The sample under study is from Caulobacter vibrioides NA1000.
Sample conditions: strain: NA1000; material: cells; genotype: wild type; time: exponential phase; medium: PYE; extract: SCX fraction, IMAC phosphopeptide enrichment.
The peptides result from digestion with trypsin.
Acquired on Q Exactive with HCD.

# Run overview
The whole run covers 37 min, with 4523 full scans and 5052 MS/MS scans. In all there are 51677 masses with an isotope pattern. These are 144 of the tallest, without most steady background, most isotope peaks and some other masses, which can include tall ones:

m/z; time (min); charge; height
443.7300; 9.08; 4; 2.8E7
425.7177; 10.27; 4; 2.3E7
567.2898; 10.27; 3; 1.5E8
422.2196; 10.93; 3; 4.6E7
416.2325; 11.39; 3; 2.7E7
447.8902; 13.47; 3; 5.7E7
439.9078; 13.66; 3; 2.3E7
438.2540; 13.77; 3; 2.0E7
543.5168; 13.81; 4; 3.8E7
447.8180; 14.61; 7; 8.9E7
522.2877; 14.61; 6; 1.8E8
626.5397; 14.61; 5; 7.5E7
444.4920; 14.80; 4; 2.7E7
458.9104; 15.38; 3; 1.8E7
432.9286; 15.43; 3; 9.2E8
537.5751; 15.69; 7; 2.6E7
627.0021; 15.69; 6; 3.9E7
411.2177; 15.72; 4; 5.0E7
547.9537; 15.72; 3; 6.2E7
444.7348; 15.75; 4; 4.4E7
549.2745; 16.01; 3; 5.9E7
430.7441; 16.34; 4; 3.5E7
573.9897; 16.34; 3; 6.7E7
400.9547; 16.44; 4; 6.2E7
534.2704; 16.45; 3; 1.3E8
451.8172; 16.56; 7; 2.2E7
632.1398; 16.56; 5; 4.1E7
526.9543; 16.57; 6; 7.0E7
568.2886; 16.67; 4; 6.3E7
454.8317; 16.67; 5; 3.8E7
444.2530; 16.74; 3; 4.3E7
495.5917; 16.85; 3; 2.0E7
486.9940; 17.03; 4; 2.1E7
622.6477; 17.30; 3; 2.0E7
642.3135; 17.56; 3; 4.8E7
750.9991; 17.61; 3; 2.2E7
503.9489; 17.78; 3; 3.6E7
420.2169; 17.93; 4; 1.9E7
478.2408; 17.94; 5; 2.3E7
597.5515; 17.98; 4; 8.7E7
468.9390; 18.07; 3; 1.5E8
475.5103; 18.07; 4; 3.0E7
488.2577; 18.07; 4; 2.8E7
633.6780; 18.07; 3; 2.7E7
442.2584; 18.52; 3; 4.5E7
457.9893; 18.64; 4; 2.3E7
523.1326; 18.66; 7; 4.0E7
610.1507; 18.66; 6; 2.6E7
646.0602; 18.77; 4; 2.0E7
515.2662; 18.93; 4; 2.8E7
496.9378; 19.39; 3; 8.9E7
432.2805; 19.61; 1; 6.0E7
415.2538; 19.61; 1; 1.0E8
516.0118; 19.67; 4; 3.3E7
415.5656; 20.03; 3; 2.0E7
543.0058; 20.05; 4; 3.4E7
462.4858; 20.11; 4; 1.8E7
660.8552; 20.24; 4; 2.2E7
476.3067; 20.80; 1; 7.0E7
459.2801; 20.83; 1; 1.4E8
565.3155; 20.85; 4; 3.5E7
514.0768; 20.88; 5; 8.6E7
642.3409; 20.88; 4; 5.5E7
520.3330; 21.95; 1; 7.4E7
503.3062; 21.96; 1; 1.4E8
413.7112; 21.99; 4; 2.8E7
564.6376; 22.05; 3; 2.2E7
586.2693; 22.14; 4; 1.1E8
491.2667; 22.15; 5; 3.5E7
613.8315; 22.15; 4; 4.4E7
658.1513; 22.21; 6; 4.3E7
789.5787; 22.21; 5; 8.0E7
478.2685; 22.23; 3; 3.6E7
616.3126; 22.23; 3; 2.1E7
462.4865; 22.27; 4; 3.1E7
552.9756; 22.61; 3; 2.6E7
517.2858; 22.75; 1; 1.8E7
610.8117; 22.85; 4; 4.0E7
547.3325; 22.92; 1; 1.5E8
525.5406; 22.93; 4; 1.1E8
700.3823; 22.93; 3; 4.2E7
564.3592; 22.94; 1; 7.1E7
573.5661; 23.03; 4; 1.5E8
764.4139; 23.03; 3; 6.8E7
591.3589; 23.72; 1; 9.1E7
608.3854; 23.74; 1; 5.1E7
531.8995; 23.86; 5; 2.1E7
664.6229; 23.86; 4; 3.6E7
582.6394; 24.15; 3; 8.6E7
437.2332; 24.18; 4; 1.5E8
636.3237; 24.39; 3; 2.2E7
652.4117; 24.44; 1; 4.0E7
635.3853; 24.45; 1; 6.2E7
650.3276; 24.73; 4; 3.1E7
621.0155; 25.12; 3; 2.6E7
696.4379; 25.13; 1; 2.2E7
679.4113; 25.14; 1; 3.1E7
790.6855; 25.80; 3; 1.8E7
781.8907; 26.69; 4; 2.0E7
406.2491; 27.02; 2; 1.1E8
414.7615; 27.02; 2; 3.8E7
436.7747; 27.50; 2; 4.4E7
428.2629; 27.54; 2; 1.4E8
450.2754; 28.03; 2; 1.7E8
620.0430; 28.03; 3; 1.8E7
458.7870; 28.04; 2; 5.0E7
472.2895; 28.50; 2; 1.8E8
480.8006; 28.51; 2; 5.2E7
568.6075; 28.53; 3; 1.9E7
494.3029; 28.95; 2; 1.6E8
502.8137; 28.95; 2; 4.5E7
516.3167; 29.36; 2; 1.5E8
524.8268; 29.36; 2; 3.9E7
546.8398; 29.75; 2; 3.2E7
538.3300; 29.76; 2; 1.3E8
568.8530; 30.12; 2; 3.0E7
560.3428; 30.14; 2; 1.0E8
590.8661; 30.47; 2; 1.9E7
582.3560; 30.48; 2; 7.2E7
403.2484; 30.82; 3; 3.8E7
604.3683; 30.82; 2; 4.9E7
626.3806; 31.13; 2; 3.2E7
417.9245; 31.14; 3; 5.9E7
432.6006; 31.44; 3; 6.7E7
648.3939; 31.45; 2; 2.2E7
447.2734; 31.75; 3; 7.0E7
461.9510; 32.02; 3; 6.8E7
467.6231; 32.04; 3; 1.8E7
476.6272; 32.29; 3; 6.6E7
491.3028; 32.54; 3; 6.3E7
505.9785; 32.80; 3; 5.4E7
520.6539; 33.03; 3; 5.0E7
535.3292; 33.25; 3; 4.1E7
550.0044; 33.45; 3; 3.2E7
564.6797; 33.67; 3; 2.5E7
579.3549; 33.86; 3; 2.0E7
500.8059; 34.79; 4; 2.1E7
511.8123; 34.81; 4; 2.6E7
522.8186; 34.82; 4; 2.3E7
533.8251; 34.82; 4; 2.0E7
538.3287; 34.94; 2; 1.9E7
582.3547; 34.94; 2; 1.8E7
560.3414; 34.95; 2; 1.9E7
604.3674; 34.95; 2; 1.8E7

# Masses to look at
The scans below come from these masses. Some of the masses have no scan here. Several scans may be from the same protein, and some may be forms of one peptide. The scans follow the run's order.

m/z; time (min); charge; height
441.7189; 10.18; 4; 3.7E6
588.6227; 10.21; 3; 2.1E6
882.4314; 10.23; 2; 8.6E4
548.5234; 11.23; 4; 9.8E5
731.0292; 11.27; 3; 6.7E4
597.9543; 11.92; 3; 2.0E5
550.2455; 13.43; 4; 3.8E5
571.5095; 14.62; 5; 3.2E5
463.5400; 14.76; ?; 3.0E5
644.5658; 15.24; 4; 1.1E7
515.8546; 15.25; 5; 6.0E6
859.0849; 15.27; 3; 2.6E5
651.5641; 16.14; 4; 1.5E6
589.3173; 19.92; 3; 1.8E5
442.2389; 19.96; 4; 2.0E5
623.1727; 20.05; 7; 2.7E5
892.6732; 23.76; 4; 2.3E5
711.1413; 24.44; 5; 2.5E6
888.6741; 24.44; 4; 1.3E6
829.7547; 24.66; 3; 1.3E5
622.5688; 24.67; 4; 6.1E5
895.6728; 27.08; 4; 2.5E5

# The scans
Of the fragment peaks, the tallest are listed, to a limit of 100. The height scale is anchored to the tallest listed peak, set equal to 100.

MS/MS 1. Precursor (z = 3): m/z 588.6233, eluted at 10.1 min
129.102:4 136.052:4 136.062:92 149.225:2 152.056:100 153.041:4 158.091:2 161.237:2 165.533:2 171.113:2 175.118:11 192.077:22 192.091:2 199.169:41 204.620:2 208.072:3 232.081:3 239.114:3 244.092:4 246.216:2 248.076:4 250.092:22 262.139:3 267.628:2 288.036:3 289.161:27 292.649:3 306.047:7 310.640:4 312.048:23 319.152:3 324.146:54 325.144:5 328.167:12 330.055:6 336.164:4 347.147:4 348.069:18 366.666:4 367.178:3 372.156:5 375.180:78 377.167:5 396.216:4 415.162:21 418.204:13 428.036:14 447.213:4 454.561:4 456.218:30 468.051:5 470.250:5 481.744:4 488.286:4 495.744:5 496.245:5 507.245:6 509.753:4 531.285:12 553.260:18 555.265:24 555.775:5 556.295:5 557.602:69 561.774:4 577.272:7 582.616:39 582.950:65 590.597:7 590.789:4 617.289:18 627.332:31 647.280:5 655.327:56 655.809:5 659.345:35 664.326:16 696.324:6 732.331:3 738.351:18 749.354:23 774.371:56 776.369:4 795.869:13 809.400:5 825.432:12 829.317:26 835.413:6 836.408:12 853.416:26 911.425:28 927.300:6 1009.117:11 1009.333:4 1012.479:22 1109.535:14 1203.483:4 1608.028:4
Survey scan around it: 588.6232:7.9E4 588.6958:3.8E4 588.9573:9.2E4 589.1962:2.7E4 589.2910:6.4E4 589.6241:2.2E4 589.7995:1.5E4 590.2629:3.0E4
Peak identities:
y1 +R 175.118
y2 +N 289.161
y3 +E 418.204
y4 +I 531.285
y5 +Q 659.345
y6 +D 774.371
y7 +H 911.425
y7++ 456.218
y8 +T 1012.479
y9 +P 1109.535
y9++ 555.265
y10++ +A 590.789
b5 470.250
b6++ +N 292.649
b7 +A 655.327
b7++ 328.167
b9 +PT 853.416
b10++ +H 495.744
b11++ +D 553.260
b12++ +Q 617.289
b14++ +IE 738.351
y1-NH3 158.091
y7-H2O++ 447.213
y15-NH3++ 795.869
b9-H2O 835.413
b9-NH3 836.408
a7 627.332
a9 825.432
precursor-H2O+++ 582.616
precursor-NH3+++ 582.950
internal-PTH 336.164
b10++ M+1 496.245
Top hit: RQGGANAPTHDQIENR (99%)
Protein: Parvulin-like PPIase (CCNA_01759, A0A0H3C8Y4)

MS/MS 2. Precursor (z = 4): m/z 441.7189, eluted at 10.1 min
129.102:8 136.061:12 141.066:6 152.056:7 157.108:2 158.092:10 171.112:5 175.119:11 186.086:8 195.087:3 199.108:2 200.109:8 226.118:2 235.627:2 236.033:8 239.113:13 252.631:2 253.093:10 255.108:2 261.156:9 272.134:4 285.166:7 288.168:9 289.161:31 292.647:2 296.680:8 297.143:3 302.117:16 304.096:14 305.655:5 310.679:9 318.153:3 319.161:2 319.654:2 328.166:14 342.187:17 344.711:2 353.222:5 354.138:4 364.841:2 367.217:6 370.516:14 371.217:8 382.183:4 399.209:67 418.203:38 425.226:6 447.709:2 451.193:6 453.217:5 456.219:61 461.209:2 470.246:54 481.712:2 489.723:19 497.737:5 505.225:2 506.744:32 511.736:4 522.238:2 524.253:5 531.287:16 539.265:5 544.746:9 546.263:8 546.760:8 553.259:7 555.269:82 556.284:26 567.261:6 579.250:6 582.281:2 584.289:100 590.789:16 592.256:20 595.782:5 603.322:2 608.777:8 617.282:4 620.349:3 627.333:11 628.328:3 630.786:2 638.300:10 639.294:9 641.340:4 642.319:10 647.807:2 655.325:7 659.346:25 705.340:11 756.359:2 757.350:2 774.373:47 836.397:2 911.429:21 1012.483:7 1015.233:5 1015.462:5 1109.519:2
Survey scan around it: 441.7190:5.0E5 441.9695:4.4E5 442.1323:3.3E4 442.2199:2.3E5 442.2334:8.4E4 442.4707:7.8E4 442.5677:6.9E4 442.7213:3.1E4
Same neutral mass as scan 1, at another charge and at about the same time. Recurring here: that scan's y4, y5, y6, y7, y7++, y8, y9++ and y10++.
Peak identities:
y1 +R 175.119
y2 +N 289.161
y3 +E 418.203
y4 +I 531.287
y5 +Q 659.346
y6 +D 774.373
y7 +H 911.429
y7++ 456.219
y8 +T 1012.483
y8++ 506.744
y9++ +P 555.269
y9+++ 370.516
y10++ +A 590.789
y11++ +N 647.807
b2 +RQ 285.166
b3 +G 342.187
b4 +G 399.209
b4++ 200.109
b5 +A 470.246
b5++ 235.627
b6 +N 584.289
b6++ 292.647
b7 +A 655.325
b7++ 328.166
b11++ 553.259
b12++ +Q 617.282
y1-H2O 157.108
y1-NH3 158.092
y2-NH3 272.134
y5-H2O 641.340
y5-NH3 642.319
y6-H2O 756.359
y6-NH3 757.350
y7-NH3++ 447.709
y8-H2O++ 497.737
y9-H2O++ 546.263
y9-NH3++ 546.760
y11-NH3++ 639.294
b4-NH3 382.183
b5-NH3 453.217
b6-NH3 567.261
b7-NH3 638.300
b7-H2O++ 319.161
b7-NH3++ 319.654
b9-NH3 836.397
b11-NH3++ 544.746
b12-NH3++ 608.777
a4 371.217
a7 627.333
internal-PT-CO 171.112
internal-QG 186.086
internal-PT 199.108
internal-TH 239.113
internal-HD 253.093
internal-THD 354.138
internal-PTHD 451.193
internal-PTHDQ 579.250
Top hit: RQGGANAPTHDQIENR (99%)
Protein: Parvulin-like PPIase (CCNA_01759, A0A0H3C8Y4)

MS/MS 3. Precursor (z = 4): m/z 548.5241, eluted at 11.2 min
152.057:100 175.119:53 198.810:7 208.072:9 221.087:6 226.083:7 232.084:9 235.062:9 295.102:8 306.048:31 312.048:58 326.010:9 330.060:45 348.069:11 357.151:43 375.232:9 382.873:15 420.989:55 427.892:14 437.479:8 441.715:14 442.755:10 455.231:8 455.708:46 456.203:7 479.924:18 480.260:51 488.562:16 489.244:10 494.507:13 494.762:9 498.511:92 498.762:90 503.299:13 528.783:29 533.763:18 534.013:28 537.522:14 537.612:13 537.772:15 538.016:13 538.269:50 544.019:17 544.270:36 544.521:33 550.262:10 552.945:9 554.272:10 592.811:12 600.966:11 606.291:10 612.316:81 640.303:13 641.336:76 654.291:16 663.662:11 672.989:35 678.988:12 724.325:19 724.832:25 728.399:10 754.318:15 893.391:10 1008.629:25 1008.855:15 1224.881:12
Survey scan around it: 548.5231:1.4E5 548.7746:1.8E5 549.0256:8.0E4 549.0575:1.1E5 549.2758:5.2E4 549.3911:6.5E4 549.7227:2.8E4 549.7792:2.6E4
Peak identities:
y1 +R 175.119
y3 +TV 375.232
y4 +Q 503.299
y6 +PQ 728.399
y7++ +R 442.755
y9++ +GD 528.783
y10++ +Q 592.811
y11++ +P 641.336
y11+++ 427.892
y12+++ +R 479.924
y16+++ 612.316
y17++++ +R 498.511
b3 +(fo)-GDR 357.151
b7 754.318
b8++ +R 455.708
b12++ 654.291
b13+++ +R 488.562
b16+++ +PQQ 606.291
b18+++ +TV 672.989
b8-NH3 893.391
precursor-H2O++++ 544.019
precursor-NH3++++ 544.270
internal-PQGDR 554.272
y17++++ M+1 498.762
precursor-NH3++++ M+1 544.521
Top hit: (fo)-GDRPQGDRPQGDRPQQTVR (85%)
Protein: Translation initiation factor IF-2 (infB, Q9AC25)

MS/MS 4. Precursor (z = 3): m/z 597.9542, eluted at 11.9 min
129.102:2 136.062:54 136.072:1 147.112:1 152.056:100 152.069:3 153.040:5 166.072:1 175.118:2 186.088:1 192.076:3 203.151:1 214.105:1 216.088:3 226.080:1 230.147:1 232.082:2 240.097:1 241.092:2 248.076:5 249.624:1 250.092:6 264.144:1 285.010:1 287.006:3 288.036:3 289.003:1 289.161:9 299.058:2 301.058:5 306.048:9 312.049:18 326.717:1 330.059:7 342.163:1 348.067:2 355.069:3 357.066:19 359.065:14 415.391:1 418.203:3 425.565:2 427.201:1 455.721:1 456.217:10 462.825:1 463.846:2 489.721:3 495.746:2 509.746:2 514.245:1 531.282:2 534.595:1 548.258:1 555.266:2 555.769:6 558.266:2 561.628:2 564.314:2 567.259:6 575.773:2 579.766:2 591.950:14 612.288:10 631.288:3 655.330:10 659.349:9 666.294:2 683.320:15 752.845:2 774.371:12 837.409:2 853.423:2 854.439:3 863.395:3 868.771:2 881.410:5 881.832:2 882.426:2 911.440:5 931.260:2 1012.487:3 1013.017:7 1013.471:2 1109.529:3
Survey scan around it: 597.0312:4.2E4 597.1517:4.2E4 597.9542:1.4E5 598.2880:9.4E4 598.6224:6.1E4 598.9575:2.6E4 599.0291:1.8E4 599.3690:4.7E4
Against scan 1, this peptide measures about 27.99 Da heavier. Recurring here: scan 1's y4, y5, y6, y7, y7++, y8, y9 and y9++. Shifted by that mass, divided by the ion's charge: scan 1's b7 to 683.320, b7++ to 342.163, b9 to 881.410, b10++ to 509.746, b11++ to 567.259.
Peak identities:
y1 +R 175.118
y2 +N 289.161
y3 +E 418.203
y4 +I 531.282
y5 +Q 659.349
y6 +D 774.371
y7 +H 911.440
y7++ 456.217
y8 +T 1012.487
y9 +P 1109.529
y9++ 555.266
b4 427.201
b4++ 214.105
b5++ +A 249.624
b6 +N 612.288
b7 +A 683.320
b7++ 342.163
b9 +PT 881.410
b10++ +H 509.746
b11++ +D 567.259
b12++ +Q 631.288
b7-NH3 666.294
b9-H2O 863.395
a9 853.423
precursor-H2O+++ 591.950
internal-GGA 186.088
Top hit: (fo)-RQGGANAPTHDQIENR (70%)
Protein: Parvulin-like PPIase (CCNA_01759, A0A0H3C8Y4), if the peptide is right

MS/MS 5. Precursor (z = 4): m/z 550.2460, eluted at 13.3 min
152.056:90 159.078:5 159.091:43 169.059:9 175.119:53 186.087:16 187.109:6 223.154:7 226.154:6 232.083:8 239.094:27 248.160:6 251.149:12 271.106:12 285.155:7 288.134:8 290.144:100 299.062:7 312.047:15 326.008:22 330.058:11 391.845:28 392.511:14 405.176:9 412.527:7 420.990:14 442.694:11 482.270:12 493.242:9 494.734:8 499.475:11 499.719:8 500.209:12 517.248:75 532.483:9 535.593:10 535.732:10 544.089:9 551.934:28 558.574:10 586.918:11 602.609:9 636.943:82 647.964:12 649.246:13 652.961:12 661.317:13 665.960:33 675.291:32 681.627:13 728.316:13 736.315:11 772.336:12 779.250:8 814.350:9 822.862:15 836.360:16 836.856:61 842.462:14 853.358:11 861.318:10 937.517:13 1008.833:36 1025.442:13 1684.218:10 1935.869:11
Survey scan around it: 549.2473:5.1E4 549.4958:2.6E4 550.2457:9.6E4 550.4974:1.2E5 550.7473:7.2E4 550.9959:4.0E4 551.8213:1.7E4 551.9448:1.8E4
Peak identities:
y1 +R 175.119
y2 +D 290.144
y3 +D 405.176
y5 +ED 649.246
y7 +PD 861.318
y9+++ +RR 391.845
y16+++ 586.918
b11 1025.442
b15+++ 517.248
b18+++ +EDD 636.943
b19+++ +D 675.291
y8-H2O++ 500.209
b2-H2O 169.059
a2 159.078
internal-GGA 186.087
Top hit: (fo)-SAPRPGGGAMDRRPDEDDDR (35%)
Protein: Translation initiation factor IF-2 (infB, Q9AC25), if the peptide is right

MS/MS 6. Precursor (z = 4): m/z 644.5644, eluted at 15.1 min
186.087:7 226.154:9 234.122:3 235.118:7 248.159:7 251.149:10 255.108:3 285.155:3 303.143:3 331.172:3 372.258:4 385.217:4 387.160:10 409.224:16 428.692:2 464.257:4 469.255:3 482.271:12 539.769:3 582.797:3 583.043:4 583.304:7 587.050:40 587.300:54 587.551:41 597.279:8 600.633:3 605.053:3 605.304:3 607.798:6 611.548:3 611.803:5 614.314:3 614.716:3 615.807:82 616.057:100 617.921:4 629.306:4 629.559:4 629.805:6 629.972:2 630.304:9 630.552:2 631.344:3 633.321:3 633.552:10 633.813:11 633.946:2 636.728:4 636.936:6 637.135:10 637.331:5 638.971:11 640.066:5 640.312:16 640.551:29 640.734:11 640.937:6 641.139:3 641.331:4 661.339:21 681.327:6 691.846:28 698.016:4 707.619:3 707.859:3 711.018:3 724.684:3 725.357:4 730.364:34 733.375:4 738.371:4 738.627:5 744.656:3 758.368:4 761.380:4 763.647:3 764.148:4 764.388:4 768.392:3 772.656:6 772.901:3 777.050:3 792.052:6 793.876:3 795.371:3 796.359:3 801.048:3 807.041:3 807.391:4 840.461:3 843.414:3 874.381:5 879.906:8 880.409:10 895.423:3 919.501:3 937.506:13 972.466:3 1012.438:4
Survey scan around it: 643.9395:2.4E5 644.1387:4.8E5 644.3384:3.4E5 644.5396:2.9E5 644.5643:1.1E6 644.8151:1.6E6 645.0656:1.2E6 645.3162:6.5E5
Peak identities:
y5 661.339
y5++ 331.172
y6++ +R 409.224
y10++ 607.798
y12++ +PA 691.846
y18+++ 698.016
y19+++ +P 730.364
y20++++ +R 587.050
y21++++ +D 615.807
b3 +DDR 387.160
b8 874.381
b10++ +YR 597.279
b12++ +PA 681.327
b14++ +PQ 793.876
b16++ +GD 879.906
b17+++ +R 638.971
b20+++ +PFN 758.368
b21+++ +Q 801.048
y8-NH3 972.466
y13-NH3++ 761.380
b8-H2O++ 428.692
precursor-H2O++++ 640.066
precursor-NH3++++ 640.312
y20++++ M+1 587.300
y20++++ M+2 587.551
y21++++ M+1 616.057
b16++ M+1 880.409
Top hit: DDRPSTTTYRPAPQGDRPFNQR (90%)
Protein: Translation initiation factor IF-2 (infB, Q9AC25)

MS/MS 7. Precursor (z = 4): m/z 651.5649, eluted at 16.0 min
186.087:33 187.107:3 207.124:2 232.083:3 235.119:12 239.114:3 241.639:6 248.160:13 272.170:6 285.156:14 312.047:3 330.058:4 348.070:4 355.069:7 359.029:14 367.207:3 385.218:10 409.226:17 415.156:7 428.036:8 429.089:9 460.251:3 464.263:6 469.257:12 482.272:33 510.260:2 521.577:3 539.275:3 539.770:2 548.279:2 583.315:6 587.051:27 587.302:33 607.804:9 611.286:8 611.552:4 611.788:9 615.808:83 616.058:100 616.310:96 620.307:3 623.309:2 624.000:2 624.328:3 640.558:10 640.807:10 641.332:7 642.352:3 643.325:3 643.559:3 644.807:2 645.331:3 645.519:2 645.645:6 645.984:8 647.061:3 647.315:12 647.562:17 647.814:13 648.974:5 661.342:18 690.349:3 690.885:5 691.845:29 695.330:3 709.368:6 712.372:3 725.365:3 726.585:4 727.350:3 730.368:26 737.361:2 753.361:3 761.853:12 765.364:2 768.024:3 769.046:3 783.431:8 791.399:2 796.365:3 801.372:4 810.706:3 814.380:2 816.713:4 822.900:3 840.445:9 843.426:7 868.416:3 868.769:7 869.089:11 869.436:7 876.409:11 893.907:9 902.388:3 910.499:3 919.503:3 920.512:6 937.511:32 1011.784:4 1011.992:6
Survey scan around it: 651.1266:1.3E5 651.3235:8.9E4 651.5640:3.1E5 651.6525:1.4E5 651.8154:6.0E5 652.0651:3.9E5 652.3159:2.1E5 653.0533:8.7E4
Peak identities:
y5 661.342
y6++ +R 409.226
y10++ 607.804
y11++ +A 643.325
y12++ +P 691.845
y19+++ 730.368
y20++++ +R 587.051
y21++++ +D 615.808
b3 +(fo)-DDR 415.156
b8 902.388
b10++ +YR 611.286
b12++ +PA 695.330
b16++ 893.907
precursor-H2O++++ 647.061
precursor-NH3++++ 647.315
precursor+++ 868.416
y20++++ M+1 587.302
b10++ M+1 611.788
y21++++ M+1 616.058
y21++++ M+2 616.310
precursor-NH3++++ M+1 647.562
precursor-NH3++++ M+2 647.814
Top hit: (fo)-DDRPSTTTYRPAPQGDRPFNQR (25%)
Protein: Translation initiation factor IF-2 (infB, Q9AC25), if the peptide is right

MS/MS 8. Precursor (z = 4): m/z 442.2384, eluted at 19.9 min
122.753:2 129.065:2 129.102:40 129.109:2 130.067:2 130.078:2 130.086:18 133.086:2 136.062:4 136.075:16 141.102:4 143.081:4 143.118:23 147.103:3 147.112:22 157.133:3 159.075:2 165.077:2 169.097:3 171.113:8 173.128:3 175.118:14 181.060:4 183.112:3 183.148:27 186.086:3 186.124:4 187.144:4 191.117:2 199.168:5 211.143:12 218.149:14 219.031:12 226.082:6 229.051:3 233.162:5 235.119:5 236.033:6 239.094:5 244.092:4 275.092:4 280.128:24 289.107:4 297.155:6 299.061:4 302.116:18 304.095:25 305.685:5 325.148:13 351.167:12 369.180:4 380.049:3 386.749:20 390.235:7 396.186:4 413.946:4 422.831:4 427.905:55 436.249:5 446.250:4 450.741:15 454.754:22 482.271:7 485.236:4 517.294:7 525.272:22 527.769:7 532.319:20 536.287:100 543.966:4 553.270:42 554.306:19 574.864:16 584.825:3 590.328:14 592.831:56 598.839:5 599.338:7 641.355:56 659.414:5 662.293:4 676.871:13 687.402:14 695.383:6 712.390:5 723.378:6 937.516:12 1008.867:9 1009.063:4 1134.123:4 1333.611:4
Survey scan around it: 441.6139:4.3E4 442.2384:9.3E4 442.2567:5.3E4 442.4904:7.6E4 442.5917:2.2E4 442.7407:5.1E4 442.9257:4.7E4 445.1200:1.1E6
Peak identities:
y1 +R 175.118
y6++ 390.235
y7++ +E 454.754
y8++ +Y 536.287
y9++ +L 592.831
y10++ +P 641.355
y10+++ 427.905
y11++ +A 676.871
y12++ +A 712.390
b2 +EN 244.092
b5 +VAA 485.236
y8-NH3++ 527.769
b2-H2O 226.082
b3-H2O 325.148
b4-H2O 396.186
Y immonium 136.075
Top hit: ENVAAPLYEHTRLPR (99%)
Protein: ABC transporter ATP-binding protein (CCNA_02404, A0A0H3C8Z9)

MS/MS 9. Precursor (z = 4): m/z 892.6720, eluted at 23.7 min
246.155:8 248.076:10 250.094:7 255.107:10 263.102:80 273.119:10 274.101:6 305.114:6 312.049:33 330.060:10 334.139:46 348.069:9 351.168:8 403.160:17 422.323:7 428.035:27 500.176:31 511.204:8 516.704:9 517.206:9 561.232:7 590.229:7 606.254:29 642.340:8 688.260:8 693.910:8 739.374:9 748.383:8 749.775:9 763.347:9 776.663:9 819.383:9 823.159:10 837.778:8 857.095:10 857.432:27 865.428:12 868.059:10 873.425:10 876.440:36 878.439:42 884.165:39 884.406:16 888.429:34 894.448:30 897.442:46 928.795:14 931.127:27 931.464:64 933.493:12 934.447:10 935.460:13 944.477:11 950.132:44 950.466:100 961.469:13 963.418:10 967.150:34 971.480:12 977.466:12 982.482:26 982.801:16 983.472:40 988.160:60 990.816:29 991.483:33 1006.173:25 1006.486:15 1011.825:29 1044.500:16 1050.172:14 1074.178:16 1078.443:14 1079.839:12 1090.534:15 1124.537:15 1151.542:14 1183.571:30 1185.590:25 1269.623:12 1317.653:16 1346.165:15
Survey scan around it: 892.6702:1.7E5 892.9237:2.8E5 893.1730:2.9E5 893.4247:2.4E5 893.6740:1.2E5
Peak identities:
y3 +GM(ox)K 351.168
y8 963.418
y9 +D 1078.443
y14++ 763.347
y18++ 983.472
y20++ +DV 1090.534
y21++ +W 1183.571
y24+++ +PGL 878.439
y25+++ +G 897.442
y26+++ +T 931.127
y27+++ +G 950.132
y28+++ +N 988.160
y29+++ +A 1011.825
b2 +FD 263.102
b3 +A 334.139
b6 +SNA 606.254
b4-H2O 403.160
b5-H2O 517.206
precursor-NH3++++ 888.429
internal-ASN-H2O 255.107
internal-ASN 273.119
internal-DAS 274.101
y26+++ M+1 931.464
y27+++ M+1 950.466
Top hit: FDASNANGTGPGLWDVVGRKPAAHADFNYSTGM(ox)K (90%)
Protein: Cytochrome c2 (CCNA_03030, A0A0H3CC26)

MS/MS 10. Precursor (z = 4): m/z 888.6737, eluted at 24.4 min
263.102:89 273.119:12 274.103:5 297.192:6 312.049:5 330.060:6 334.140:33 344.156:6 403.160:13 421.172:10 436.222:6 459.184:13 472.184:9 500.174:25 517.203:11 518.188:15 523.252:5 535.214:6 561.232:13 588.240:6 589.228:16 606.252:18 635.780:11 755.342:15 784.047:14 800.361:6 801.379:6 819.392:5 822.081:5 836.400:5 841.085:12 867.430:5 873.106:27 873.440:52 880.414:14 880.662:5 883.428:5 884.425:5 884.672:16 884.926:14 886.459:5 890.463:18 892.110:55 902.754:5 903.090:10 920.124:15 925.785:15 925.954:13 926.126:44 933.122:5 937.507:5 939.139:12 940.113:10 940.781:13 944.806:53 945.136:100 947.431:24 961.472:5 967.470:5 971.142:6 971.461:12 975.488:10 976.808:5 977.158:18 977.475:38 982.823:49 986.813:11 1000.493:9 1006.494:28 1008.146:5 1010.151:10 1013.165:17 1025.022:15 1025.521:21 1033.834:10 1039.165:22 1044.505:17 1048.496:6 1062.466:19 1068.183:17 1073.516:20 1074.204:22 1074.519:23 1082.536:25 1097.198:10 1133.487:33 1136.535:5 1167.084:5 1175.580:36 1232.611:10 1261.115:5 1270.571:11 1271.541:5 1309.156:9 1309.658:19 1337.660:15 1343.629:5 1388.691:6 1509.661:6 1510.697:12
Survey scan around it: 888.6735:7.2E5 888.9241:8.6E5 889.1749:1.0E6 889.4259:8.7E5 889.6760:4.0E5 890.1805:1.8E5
Against scan 9, the neutral mass is about 15.99 Da lighter. The peaks in common include that scan's b2, b3 and b6. Moved by the same mass, divided by the ion's charge: scan 9's y8 to 947.431, y9 to 1062.466, y14++ to 755.342, y18++ to 975.488, y20++ to 1082.536.
Peak identities:
y4 436.222
y5 +S 523.252
y7 +NY 800.361
y8 +F 947.431
y9 +D 1062.466
y10 +A 1133.487
y11++ +H 635.780
y14 +PAA 1509.661
y14++ 755.342
y15++ +K 819.392
y17++ +GR 925.954
y18++ +V 975.488
y19++ +V 1025.022
y20++ +D 1082.536
y21++ +W 1175.580
y21+++ 784.047
y24++ +PGL 1309.156
y24+++ 873.106
y25++ +G 1337.660
y25+++ 892.110
y26+++ +T 925.785
y27+++ +G 944.806
y28+++ +N 982.823
y29+++ +A 1006.494
y30+++ +N 1044.505
y31+++ +S 1073.516
y32+++ +A 1097.198
b2 +FD 263.102
b3 +A 334.140
b4 +S 421.172
b5 +N 535.214
b6 +A 606.252
b4-H2O 403.160
b5-H2O 517.203
b5-NH3 518.188
b6-H2O 588.240
b6-NH3 589.228
precursor-NH3++++ 884.425
internal-ASN 273.119
internal-DAS 274.103
internal-KPA 297.192
internal-ASNA 344.156
y24+++ M+1 873.440
precursor-NH3++++ M+1 884.672
precursor-NH3++++ M+2 884.926
y26+++ M+1 926.126
y27+++ M+1 945.136
y19++ M+1 1025.521
y24++ M+1 1309.658
Top hit: FDASNANGTGPGLWDVVGRKPAAHADFNYSTGMK (99%)
Protein: Cytochrome c2 (CCNA_03030, A0A0H3CC26)

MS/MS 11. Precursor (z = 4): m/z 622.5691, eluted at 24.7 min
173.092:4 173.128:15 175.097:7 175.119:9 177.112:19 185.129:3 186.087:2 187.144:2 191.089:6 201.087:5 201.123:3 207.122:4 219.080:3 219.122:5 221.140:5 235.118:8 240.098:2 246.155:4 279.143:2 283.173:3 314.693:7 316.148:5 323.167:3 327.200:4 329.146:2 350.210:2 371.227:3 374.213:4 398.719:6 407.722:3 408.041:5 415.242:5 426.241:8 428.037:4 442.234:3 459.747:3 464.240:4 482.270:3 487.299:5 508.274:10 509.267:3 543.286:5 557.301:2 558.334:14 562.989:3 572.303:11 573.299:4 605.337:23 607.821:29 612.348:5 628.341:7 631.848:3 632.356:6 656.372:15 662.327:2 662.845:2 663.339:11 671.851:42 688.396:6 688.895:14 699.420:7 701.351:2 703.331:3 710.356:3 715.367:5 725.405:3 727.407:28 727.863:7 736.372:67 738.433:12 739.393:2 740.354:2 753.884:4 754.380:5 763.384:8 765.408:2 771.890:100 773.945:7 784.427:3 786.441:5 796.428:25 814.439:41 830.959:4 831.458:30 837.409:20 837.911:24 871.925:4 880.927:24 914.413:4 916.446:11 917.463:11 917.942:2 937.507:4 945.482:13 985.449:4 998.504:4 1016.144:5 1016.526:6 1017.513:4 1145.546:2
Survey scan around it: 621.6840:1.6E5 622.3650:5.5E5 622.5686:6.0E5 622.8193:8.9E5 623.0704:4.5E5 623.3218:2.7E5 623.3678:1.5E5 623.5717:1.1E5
Peak identities:
y1 +R 175.119
y3 +AQ 374.213
y4 +L 487.299
y5 +A 558.334
y8++ +WRD 508.274
y9++ +Q 572.303
y10++ +A 607.821
y11++ +Q 671.851
y12++ +E 736.372
y13++ +A 771.890
y14++ +M 837.409
y15++ +S 880.927
y16++ +A 916.446
b5 543.286
b6 +L 656.372
b7 +A 727.407
b8 +S 814.439
b8++ 407.722
b9 +M 945.482
b10 +A 1016.526
y11-H2O++ 662.845
y11-NH3++ 663.339
y13-NH3++ 763.384
y15-H2O++ 871.925
b8-H2O 796.428
b8-H2O++ 398.719
b9-H2O++ 464.240
b10-H2O 998.504
a8 786.441
internal-AE-CO 173.092
internal-LA 185.129
internal-AE 201.087
internal-SM 219.080
internal-AEQ 329.146
y14++ M+1 837.911
Top hit: VGRETLASMAEQAQWRDALAQR (99%)
Protein: Cysteine desulfurase (CCNA_01941, A0A0H3CAQ6)

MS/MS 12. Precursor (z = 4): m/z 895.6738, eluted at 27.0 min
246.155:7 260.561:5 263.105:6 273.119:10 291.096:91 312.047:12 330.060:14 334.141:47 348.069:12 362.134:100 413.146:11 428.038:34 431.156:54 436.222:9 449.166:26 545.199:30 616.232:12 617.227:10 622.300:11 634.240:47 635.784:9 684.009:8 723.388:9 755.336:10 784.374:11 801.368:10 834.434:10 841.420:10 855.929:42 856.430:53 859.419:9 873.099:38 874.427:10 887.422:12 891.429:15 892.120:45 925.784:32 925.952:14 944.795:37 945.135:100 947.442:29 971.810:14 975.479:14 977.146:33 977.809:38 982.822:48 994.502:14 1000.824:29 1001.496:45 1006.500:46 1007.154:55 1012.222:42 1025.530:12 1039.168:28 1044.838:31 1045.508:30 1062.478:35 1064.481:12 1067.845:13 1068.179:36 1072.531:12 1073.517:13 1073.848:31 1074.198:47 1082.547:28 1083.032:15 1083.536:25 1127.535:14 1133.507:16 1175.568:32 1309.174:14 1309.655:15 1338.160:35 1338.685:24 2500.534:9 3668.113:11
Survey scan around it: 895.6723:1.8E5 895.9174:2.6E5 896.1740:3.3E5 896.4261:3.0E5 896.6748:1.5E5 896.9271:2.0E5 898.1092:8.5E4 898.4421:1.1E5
Against scan 10, the neutral mass is about 28.00 Da heavier. Recurring here: scan 10's y24++, y24+++, y25+++, y26+++, y27+++, y28+++, y29+++ and y31+++. Shifted by that mass: that scan's b2 to 291.096, b3 to 362.134, b4 to 449.166, b6 to 634.240.
Peak identities:
y4 436.222
y8 947.442
y10 +AD 1133.507
y11++ +H 635.784
y14++ +PAA 755.336
y17++ +GRK 925.952
y18++ +V 975.479
y20++ +DV 1082.547
y21++ +W 1175.568
y24++ +PGL 1309.174
y24+++ 873.099
y25+++ +G 892.120
y26+++ +T 925.784
y27+++ +G 944.795
y28+++ +N 982.822
y29+++ +A 1006.500
y31+++ +SN 1073.517
b2 +(fo)-FD 291.096
b3 +A 362.134
b4 +S 449.166
b6 +NA 634.240
b4-H2O 431.156
b5-H2O 545.199
b6-H2O 616.232
b6-NH3 617.227
a2 263.105
a3 334.141
precursor-NH3++++ 891.429
internal-ASN 273.119
y27+++ M+1 945.135
y31+++ M+1 1073.848
Top hit: (fo)-FDASNANGTGPGLWDVVGRKPAAHADFNYSTGMK (90%)
Protein: Cytochrome c2 (CCNA_03030, A0A0H3CC26)

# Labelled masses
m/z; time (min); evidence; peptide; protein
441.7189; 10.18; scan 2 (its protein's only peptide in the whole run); RQGGANAPTHDQIENR; Parvulin-like PPIase (A0A0H3C8Y4) (rests on one peptide)
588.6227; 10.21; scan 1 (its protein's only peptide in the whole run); RQGGANAPTHDQIENR; Parvulin-like PPIase (A0A0H3C8Y4) (rests on one peptide)
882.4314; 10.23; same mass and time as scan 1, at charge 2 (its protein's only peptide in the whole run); RQGGANAPTHDQIENR; Parvulin-like PPIase (A0A0H3C8Y4) (rests on one peptide)
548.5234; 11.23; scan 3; (fo)-GDRPQGDRPQGDRPQQTVR; infB
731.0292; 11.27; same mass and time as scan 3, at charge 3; (fo)-GDRPQGDRPQGDRPQQTVR; infB
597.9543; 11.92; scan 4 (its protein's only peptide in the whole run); (fo)-RQGGANAPTHDQIENR (uncertain); Parvulin-like PPIase (A0A0H3C8Y4), if the peptide is right (rests on one peptide)
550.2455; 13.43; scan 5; (fo)-SAPRPGGGAMDRRPDEDDDR (only a guess); infB, if the peptide is right
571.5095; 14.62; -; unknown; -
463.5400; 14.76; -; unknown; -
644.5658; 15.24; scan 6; DDRPSTTTYRPAPQGDRPFNQR; infB
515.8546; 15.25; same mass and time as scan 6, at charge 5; DDRPSTTTYRPAPQGDRPFNQR; infB
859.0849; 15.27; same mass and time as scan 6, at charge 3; DDRPSTTTYRPAPQGDRPFNQR; infB
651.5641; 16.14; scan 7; (fo)-DDRPSTTTYRPAPQGDRPFNQR (only a guess); infB, if the peptide is right
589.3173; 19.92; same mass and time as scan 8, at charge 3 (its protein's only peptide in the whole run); ENVAAPLYEHTRLPR; ABC transporter ATP-binding protein (A0A0H3C8Z9) (rests on one peptide)
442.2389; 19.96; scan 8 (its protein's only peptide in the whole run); ENVAAPLYEHTRLPR; ABC transporter ATP-binding protein (A0A0H3C8Z9) (rests on one peptide)
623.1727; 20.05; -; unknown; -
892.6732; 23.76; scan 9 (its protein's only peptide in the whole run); FDASNANGTGPGLWDVVGRKPAAHADFNYSTGM(ox)K; Cytochrome c2 (A0A0H3CC26) (rests on one peptide)
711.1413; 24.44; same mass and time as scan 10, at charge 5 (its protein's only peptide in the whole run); FDASNANGTGPGLWDVVGRKPAAHADFNYSTGMK; Cytochrome c2 (A0A0H3CC26) (rests on one peptide)
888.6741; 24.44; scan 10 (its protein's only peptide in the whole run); FDASNANGTGPGLWDVVGRKPAAHADFNYSTGMK; Cytochrome c2 (A0A0H3CC26) (rests on one peptide)
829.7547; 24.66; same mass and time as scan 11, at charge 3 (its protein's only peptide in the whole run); VGRETLASMAEQAQWRDALAQR; Cysteine desulfurase (A0A0H3CAQ6) (rests on one peptide)
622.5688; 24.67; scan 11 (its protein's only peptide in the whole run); VGRETLASMAEQAQWRDALAQR; Cysteine desulfurase (A0A0H3CAQ6) (rests on one peptide)
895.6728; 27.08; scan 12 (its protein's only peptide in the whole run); (fo)-FDASNANGTGPGLWDVVGRKPAAHADFNYSTGMK; Cytochrome c2 (A0A0H3CC26) (rests on one peptide)

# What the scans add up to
- Scans 3 and 6: 2 peptides of Translation initiation factor IF-2 (infB, Q9AC25). These scans cover residues 215-236 and 277-295 of its 1009 residues. Scans 5 and 7 may belong here too.